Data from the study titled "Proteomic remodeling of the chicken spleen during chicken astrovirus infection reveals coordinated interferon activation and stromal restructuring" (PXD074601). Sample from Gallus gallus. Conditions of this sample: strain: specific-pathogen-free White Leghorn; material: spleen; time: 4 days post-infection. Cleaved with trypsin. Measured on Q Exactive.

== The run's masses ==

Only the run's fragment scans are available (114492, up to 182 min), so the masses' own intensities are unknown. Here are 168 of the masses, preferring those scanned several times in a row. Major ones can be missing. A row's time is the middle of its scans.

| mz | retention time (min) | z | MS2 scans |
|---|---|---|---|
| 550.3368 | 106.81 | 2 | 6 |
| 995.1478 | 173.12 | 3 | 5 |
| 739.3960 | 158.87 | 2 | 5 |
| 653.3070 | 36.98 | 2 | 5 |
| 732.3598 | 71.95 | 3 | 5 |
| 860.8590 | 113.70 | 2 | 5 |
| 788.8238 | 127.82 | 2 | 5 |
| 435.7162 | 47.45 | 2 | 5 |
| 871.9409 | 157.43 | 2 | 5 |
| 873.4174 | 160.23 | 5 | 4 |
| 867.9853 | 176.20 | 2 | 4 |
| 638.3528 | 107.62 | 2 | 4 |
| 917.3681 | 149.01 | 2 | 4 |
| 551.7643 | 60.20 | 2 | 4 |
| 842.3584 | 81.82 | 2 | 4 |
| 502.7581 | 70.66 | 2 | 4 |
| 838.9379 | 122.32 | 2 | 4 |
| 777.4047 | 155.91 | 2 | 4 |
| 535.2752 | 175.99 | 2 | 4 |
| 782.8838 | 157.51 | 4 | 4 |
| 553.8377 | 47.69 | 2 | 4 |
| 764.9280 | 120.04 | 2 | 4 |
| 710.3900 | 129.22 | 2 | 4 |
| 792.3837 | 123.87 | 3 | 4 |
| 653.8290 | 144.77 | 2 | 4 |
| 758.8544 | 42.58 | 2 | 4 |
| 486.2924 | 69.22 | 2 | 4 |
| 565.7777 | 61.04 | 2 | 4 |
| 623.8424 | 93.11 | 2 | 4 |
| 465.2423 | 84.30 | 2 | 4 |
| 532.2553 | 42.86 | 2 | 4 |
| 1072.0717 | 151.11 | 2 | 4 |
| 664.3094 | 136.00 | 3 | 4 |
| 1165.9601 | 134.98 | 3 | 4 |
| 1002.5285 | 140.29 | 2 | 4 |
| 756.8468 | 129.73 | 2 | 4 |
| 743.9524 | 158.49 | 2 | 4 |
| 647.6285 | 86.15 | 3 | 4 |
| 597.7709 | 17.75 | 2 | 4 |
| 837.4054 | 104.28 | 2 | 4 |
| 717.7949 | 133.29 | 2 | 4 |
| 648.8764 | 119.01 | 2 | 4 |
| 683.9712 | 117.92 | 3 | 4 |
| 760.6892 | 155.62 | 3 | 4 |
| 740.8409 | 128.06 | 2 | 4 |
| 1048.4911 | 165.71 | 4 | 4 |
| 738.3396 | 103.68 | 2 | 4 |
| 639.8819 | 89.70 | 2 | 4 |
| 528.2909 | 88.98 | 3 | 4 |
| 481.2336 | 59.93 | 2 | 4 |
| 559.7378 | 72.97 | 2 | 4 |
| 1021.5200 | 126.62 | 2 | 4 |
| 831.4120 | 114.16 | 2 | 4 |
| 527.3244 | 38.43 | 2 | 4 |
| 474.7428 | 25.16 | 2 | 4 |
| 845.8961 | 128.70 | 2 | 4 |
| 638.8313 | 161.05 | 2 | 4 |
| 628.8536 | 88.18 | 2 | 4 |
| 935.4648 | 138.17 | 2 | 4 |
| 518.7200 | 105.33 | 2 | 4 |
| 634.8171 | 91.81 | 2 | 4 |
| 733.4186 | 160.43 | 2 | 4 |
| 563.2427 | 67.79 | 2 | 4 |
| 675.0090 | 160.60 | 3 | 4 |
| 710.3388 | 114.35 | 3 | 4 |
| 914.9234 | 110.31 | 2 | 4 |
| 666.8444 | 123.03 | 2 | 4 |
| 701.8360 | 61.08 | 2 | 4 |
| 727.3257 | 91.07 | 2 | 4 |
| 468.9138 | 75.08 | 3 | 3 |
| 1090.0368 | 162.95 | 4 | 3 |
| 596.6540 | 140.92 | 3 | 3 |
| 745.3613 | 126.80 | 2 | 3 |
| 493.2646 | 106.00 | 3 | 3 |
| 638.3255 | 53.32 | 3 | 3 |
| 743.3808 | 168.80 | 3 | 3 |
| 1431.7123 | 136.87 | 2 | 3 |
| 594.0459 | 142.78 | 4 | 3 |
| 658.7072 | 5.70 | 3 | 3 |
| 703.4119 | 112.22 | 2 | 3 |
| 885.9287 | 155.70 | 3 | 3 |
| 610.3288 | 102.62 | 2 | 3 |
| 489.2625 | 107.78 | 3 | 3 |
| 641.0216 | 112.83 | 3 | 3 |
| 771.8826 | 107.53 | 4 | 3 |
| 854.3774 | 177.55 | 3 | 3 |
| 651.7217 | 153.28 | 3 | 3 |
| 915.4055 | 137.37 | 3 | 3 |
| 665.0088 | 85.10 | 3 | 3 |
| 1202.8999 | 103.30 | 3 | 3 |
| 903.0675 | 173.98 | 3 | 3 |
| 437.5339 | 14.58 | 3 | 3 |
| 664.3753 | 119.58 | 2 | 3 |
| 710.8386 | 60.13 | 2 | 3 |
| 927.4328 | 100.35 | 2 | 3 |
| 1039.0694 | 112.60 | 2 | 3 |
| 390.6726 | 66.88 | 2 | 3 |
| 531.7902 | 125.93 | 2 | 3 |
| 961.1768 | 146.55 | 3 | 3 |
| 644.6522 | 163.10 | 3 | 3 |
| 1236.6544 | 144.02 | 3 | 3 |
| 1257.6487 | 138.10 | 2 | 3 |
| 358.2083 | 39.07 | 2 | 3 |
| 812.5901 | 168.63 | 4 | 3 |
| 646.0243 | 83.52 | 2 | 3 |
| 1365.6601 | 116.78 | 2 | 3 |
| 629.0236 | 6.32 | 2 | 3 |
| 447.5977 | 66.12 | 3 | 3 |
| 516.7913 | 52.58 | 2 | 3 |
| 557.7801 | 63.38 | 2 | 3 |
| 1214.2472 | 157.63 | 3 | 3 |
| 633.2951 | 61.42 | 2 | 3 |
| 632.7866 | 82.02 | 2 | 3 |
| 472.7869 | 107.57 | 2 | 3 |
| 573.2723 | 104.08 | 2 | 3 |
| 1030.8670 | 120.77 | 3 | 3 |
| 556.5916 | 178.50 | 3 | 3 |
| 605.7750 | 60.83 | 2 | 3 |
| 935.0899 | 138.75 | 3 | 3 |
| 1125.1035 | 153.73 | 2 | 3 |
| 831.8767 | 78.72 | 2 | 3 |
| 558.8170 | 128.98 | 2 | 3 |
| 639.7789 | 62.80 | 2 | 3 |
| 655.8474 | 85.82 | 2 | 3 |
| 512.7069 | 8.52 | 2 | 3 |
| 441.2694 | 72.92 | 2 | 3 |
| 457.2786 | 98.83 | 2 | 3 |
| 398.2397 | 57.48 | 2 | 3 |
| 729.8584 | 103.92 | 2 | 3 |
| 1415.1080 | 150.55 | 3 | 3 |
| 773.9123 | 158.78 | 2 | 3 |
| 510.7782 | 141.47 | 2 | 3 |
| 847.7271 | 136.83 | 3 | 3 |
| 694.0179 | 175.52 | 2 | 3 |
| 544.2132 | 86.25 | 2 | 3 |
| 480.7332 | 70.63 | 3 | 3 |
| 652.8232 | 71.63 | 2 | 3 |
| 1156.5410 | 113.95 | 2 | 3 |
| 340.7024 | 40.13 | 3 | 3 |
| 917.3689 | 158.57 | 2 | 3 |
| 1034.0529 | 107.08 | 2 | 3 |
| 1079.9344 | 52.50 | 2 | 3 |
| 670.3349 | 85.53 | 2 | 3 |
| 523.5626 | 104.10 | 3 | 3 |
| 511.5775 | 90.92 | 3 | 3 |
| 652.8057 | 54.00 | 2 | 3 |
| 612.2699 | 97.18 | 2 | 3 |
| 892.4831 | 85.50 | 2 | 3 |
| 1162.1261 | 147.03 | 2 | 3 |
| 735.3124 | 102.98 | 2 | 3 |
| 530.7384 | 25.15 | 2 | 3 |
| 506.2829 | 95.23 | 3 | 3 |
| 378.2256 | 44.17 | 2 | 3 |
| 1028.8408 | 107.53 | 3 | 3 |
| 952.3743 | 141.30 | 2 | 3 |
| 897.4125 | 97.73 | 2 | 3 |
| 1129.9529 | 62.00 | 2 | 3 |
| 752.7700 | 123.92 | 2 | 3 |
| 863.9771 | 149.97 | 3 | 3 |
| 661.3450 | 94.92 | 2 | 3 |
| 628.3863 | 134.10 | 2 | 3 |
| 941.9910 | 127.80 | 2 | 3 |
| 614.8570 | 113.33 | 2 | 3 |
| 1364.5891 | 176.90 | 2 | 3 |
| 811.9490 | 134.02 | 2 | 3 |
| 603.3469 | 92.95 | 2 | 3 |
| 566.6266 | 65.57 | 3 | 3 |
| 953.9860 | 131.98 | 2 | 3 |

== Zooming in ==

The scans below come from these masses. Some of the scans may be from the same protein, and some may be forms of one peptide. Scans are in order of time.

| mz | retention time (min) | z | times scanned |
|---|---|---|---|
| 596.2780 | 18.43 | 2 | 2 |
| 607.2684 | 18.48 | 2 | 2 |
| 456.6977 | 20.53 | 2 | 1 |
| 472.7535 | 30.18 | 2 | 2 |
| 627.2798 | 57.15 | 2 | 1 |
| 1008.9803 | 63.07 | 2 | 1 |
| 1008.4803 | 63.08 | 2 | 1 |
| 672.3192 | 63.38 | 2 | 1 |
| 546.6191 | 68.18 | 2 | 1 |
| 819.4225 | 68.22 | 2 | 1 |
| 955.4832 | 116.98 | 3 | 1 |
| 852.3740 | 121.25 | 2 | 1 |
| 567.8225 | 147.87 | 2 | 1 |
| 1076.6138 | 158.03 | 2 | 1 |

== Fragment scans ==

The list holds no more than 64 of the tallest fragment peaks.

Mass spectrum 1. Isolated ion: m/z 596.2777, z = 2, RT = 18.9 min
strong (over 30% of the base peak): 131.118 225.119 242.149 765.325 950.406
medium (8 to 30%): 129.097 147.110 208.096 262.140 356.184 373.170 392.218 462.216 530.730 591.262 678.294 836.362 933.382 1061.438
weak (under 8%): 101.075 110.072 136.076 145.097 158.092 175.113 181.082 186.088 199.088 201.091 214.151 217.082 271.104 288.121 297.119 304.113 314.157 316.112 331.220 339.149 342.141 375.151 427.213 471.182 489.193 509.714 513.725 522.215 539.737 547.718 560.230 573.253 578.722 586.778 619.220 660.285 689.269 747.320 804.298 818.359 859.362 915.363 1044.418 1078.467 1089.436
What each peak is:
- 147.110: y1
- 158.092: int NA-28
- 186.088: int NA
- 217.082: int SE
- 242.149: b2
- 262.140: y2
- 288.121: int SEA
- 304.113: int SSE
- 316.112: int AED
- 373.170: y3-18
- 375.151: int ASSE
- 462.216: y4
- 530.730: y10-18^2
- 539.737: y10^2
- 573.253: y5-18
- 591.262: y5
- 660.285: y6-18
- 678.294: y6
- 747.320: y7-18
- 765.325: y7
- 818.359: y8-18
- 836.362: y8
- 933.382: y9-17
- 950.406: y9
- 1061.438: y10-17
- 1078.467: y10
Match: LQNASSEAEDK
Chance of being right: 0.99

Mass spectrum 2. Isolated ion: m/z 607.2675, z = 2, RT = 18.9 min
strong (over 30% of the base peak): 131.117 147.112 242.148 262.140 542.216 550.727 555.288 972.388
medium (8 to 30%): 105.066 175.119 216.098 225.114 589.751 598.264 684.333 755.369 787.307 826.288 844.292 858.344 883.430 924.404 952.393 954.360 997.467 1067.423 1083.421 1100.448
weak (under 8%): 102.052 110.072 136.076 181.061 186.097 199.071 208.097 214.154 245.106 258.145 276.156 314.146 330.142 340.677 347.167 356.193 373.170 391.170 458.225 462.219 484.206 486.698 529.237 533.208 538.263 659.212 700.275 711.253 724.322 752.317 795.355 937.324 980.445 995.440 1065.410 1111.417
Compared with scan 1, the neutral mass is about 21.98 Da heavier. The peaks in common include that scan's b2, y1, y2 and y4. Moved by the same mass: that scan's y6 to 700.275, y7 to 787.307, y8 to 858.344, y9 to 972.388, y10 to 1100.448.
What each peak is:
- 147.112: y1
- 214.154: a2
- 242.148: b2
- 262.140: y2
- 314.146: int QNA
- 356.193: b3
- 373.170: y3-18
- 462.219: y4
- 486.698: y9^2
- 542.216: y10-17^2
- 550.727: y10^2
- 598.264: precursor-18^2
- 700.275: y6
- 724.322: a7
- 752.317: b7
- 787.307: y7
- 858.344: y8
- 924.404: a9
- 952.393: b9
- 972.388: y9
- 1067.423: b10
- 1083.421: y10-17
- 1100.448: y10
Match: LQNASSEAEDK with a sodium ion in place of a proton (+21.982 Da) (unlocalised)
Chance of being right: 0.90

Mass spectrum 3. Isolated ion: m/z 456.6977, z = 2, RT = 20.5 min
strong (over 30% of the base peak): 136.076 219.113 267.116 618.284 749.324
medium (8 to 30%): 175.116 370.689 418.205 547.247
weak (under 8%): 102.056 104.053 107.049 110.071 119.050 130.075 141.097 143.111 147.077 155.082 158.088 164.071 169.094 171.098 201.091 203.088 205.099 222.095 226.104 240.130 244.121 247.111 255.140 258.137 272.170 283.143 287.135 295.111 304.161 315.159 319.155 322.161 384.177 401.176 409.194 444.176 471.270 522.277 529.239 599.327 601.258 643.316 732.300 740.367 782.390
What each peak is:
- 102.056: imm(E)
- 104.053: imm(M)
- 136.076: imm(Y)
- 175.116: y1
- 267.116: a2
- 287.135: y2-17
- 295.111: b2
- 304.161: y2
- 401.176: y3-17
- 418.205: y3
- 444.176: int AENE
- 529.239: y4-18
- 547.247: y4
- 601.258: y5-17
- 618.284: y5
- 732.300: y6-17
- 749.324: y6
Match: YMAENER
Chance of being right: 0.99

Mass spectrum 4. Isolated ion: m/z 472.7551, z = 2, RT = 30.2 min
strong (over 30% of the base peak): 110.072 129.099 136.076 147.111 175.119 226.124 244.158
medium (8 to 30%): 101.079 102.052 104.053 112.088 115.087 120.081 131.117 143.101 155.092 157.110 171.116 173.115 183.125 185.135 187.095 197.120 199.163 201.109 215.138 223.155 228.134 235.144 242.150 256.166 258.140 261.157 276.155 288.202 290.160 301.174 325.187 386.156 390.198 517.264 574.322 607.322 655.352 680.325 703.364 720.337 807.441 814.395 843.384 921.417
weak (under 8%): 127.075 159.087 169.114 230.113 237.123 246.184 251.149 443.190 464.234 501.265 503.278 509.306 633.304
What each peak is:
- 147.111: y1
- 242.150: b2
- 258.140: y2-18
- 276.155: y2
- 390.198: y3
- 464.234: precursor-17^2
- 503.278: y4
- 574.322: y5
- 703.364: y6
- 814.395: y7-17
Match: LQEALNEK
Chance of being right: 0.90

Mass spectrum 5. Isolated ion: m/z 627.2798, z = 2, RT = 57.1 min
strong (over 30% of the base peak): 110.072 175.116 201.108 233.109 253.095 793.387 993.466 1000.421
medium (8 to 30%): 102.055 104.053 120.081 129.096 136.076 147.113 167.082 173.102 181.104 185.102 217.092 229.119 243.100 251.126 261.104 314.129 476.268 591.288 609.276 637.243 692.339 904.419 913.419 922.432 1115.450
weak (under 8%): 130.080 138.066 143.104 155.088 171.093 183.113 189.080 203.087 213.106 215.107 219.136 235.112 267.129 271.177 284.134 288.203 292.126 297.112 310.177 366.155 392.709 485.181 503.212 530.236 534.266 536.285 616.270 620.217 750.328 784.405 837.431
What each peak is:
- 102.055: a1
- 104.053: imm(M)
- 175.116: y1
- 271.177: y2-17
- 288.203: y2
- 476.268: y4
- 591.288: y5
- 692.339: y6
- 793.387: y7
- 904.419: y8-18
- 922.432: y8
- 993.466: y9
Match: EMAETTN(deam)GMLR
Chance of being right: 0.99

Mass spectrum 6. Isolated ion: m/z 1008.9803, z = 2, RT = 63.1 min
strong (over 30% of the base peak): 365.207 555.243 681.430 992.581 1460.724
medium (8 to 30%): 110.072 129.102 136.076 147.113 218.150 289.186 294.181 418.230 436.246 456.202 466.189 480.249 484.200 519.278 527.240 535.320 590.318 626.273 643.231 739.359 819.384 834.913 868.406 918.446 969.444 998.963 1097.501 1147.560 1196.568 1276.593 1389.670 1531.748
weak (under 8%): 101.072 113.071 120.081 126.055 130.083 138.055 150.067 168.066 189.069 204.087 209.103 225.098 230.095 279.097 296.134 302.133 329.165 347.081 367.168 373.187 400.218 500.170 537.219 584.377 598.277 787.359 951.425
What each peak is:
- 101.072: imm(Q)
- 110.072: imm(H)
- 129.102: y1-18
- 147.113: y1
- 189.069: b2
- 209.103: int HA
- 218.150: y2
- 225.098: int SH
- 289.186: y3
- 296.134: int ASH
- 302.133: int ATE
- 400.218: y4-18
- 418.230: y4
- 456.202: a5
- 466.189: b5-18
- 484.200: b5
- 519.278: y5
- 527.240: a6
- 537.219: b6-18
- 555.243: b6
- 590.318: y6
- 598.277: a7
- 626.273: b7
- 739.359: b8
- 819.384: y8
- 834.913: y16^2
- 868.406: b9
- 918.446: y9
- 951.425: b10-18
- 969.444: b10
- 998.963: precursor-18^2
- 1097.501: b11
- 1147.560: y11
- 1196.568: b12
- 1276.593: y12
- 1389.670: y13
- 1460.724: y14
- 1531.748: y15
Match: GMASHAALETQVNDATEAAK with an M+2 precursor
Chance of being right: 0.99

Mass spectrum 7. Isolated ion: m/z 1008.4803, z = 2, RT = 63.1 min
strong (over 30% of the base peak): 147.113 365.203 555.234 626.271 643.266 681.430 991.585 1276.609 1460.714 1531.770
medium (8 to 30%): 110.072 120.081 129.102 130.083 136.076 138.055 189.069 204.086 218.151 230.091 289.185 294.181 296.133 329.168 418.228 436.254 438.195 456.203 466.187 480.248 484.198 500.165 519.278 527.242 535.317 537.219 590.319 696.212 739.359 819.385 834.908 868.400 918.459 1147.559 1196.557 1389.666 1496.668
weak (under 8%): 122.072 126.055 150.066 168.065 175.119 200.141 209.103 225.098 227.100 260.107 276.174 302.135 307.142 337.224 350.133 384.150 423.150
What each peak is:
- 110.072: imm(H)
- 129.102: y1-18
- 147.113: y1
- 189.069: b2
- 200.141: y2-18
- 209.103: int HA
- 218.151: y2
- 225.098: int SH
- 260.107: b3
- 289.185: y3
- 296.133: int ASH
- 302.135: int ATE
- 418.228: y4
- 456.203: a5
- 466.187: b5-18
- 484.198: b5
- 519.278: y5
- 527.242: a6
- 537.219: b6-18
- 555.234: b6
- 590.319: y6
- 626.271: b7
- 739.359: b8
- 819.385: y8
- 834.908: y16^2
- 868.400: b9
- 918.459: y9
- 1147.559: y11
- 1196.557: b12
- 1276.609: y12
- 1389.666: y13
- 1460.714: y14
- 1496.668: b15
- 1531.770: y15
Match: GMASHAALETQVNDATEAAK with an M+1 precursor
Chance of being right: 0.99

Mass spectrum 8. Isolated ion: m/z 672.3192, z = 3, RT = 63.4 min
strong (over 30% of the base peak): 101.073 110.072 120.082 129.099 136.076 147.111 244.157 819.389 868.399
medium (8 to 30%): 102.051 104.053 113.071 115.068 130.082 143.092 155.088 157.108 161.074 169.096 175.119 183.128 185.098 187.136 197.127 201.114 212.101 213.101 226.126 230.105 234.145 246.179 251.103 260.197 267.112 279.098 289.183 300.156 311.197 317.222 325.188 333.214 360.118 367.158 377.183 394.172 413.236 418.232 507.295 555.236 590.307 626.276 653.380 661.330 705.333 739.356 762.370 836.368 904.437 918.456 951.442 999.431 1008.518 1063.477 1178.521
What each peak is:
- 104.053: imm(M)
- 110.072: imm(H)
- 147.111: y1
- 161.074: a2
- 289.183: y3
- 418.232: y4
- 555.236: b6
- 590.307: y6
- 626.276: b7
- 705.333: y7
- 739.356: b8
- 819.389: y8
- 868.399: b9
- 918.456: y9
- 951.442: b10-18
Match: GMASHAALETQVNDATEAAK
Chance of being right: 0.99

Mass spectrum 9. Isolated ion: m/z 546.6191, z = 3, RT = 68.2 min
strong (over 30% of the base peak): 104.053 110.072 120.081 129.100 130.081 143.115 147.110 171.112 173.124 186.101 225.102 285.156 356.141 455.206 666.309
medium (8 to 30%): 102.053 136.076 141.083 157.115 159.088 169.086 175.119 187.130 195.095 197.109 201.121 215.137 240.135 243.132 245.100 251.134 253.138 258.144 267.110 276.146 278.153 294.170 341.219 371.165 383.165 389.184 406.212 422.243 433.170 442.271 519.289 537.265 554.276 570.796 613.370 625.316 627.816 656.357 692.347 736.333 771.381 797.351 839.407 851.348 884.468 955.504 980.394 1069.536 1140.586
What each peak is:
- 104.053: imm(M)
- 110.072: imm(H)
- 147.110: y1
- 171.112: b2
- 195.095: y3-17^2
- 278.153: y2
- 285.156: b3
- 371.165: int NANA
- 389.184: y3-17
- 406.212: y3
- 519.289: y4
- 570.796: y10^2
- 627.816: y11^2
- 656.357: y5
- 771.381: y6
- 884.468: y7
- 955.504: y8
- 1069.536: y9
- 1140.586: y10
Match: VANVNANAIDHIQMK
Chance of being right: 0.99

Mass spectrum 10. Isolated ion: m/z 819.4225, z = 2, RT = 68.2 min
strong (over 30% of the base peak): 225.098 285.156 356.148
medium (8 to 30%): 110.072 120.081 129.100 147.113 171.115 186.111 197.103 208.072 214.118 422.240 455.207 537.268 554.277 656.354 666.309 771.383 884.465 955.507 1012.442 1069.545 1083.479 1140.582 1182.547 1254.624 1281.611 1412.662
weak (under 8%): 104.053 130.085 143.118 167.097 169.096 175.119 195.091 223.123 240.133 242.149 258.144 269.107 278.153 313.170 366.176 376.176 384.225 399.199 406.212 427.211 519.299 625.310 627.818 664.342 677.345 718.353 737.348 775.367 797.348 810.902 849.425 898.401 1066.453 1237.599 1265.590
The same neutral mass as scan 9, in a different charge state and at about the same time. Shared peaks include scan 9's y4, y5, y6, y7, y8, y9, y10 and y11^2.
What each peak is:
- 104.053: imm(M)
- 110.072: imm(H)
- 130.085: y1-17
- 143.118: a2
- 147.113: y1
- 171.115: b2
- 278.153: y2
- 285.156: b3
- 366.176: int IDH
- 384.225: b4
- 399.199: int ANVN
- 406.212: y3
- 519.299: y4
- 627.818: y11^2
- 656.354: y5
- 677.345: y12^2
- 771.383: y6
- 884.465: y7
- 955.507: y8
- 1069.545: y9
- 1140.582: y10
- 1237.599: y11-17
- 1254.624: y11
Match: VANVNANAIDHIQMK
Chance of being right: 0.99
Likely also present: SHMVVANTMEDFQK/2 at m/z 818.88, with b2 225.098, y3 422.240, b4 455.207, y4 537.268, b5 554.277, b6 625.310, y5 666.309, y6 797.348, y7 898.401, y8 1012.442, y9 1083.479, y10 1182.547, y11 1281.611, y12 1412.662

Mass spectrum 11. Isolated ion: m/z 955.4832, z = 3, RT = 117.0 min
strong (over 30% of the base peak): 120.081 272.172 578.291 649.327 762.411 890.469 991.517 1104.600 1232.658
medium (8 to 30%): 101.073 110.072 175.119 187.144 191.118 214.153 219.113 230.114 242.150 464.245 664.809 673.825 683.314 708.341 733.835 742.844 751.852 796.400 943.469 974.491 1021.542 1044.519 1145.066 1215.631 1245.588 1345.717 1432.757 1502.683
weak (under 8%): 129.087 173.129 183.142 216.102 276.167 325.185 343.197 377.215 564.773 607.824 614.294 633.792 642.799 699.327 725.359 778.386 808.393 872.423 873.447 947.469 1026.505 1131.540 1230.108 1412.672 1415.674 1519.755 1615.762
What each peak is: nothing assigned
Match: none found

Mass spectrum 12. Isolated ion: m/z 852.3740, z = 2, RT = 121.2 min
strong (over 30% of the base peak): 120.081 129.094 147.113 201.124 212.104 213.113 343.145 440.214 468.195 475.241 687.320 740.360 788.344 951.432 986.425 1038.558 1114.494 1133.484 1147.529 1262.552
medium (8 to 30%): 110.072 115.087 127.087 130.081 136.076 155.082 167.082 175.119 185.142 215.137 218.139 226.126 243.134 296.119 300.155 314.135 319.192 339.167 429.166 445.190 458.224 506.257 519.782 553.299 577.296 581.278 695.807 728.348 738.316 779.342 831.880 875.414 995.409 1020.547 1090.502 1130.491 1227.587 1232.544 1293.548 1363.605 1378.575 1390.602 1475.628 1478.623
What each peak is:
- 120.081: imm(F)
- 136.076: imm(Y)
- 147.113: y1
- 201.124: a2
- 343.145: int PNM
- 440.214: b4
- 506.257: y5
- 577.296: y6
- 738.316: y13^2
- 740.360: y7
- 986.425: y9
- 1133.484: y10
- 1378.575: y12
- 1475.628: y13
Match: DIPNMFMDYAGSQSK
Chance of being right: 0.99

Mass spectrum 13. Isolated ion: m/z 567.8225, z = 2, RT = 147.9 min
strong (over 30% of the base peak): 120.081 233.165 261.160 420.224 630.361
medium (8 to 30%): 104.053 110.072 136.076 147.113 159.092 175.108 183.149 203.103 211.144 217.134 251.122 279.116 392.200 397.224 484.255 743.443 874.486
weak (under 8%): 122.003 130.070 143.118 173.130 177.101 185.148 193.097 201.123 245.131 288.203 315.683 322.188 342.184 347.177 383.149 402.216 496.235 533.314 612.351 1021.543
What each peak is:
- 104.053: imm(M)
- 120.081: imm(F)
- 147.113: y1
- 159.092: imm(W)
- 183.149: int IP-28
- 211.144: int IP
- 233.165: a2
- 245.131: int MI
- 251.122: int FM-28
- 261.160: b2
- 279.116: int FM
- 315.683: y5^2
- 342.184: int MIP
- 392.200: b3
- 397.224: int PLW
- 402.216: y3-18
- 420.224: y3
- 484.255: int PLWS
- 612.351: y5-18
- 630.361: y5
- 743.443: y6
- 874.486: y7
Match: IFMIPLWSK
Chance of being right: 0.99

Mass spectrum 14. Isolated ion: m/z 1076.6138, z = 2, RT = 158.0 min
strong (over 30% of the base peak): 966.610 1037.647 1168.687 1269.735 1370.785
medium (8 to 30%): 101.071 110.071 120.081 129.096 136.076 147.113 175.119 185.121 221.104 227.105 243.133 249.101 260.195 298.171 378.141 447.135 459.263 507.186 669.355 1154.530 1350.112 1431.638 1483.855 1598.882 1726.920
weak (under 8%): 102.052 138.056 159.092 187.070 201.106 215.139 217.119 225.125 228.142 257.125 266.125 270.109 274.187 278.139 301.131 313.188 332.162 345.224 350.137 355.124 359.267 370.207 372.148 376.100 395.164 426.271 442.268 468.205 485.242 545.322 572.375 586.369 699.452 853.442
What each peak is:
- 101.071: imm(Q)
- 175.119: y1
- 274.187: y2
- 345.224: y3
- 426.271: b4
- 586.369: y5
- 1483.855: y14
- 1598.882: y15
Match: LALQKDLN(deam)VMAPGLTIQAVR
Chance of being right: 0.30

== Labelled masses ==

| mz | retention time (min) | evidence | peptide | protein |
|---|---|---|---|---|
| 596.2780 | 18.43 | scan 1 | LQNASSEAEDK | BCAP29 |
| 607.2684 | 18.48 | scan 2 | LQNASSEAEDK with a sodium ion in place of a proton (+21.982 Da); the site is not settled | BCAP29 |
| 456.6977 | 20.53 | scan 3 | YMAENER | BCAP29 |
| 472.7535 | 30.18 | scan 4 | LQEALNEK | BCAP29 |
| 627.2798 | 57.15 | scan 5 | EMAETTN(deam)GMLR | BCAP29 |
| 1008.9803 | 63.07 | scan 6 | GMASHAALETQVNDATEAAK with an M+2 precursor | BCAP29 |
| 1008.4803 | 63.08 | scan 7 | GMASHAALETQVNDATEAAK with an M+1 precursor | BCAP29 |
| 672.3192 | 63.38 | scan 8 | GMASHAALETQVNDATEAAK | BCAP29 |
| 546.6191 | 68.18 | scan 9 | VANVNANAIDHIQMK | BCAP29 |
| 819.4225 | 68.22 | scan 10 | VANVNANAIDHIQMK | BCAP29 |
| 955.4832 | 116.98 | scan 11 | unlabelled | - |
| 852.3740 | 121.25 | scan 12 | DIPNMFMDYAGSQSK | ERLIN2 |
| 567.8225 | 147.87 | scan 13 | IFMIPLWSK | BCAP29 |
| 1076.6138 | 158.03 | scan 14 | LALQKDLN(deam)VMAPGLTIQAVR (only a guess) | a variant or close relative of ERLIN2, if the peptide is right |

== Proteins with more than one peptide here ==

- Scans 1, 2, 3, 4, 5, 6, 7, 8, 9, 10 and 13: 7 peptides of Endoplasmic reticulum transmembrane protein (BCAP29, E1C310). These scans cover residues 35-43, 82-96, 130-149, 151-165, 172-182 and 230-240 of its 243 residues.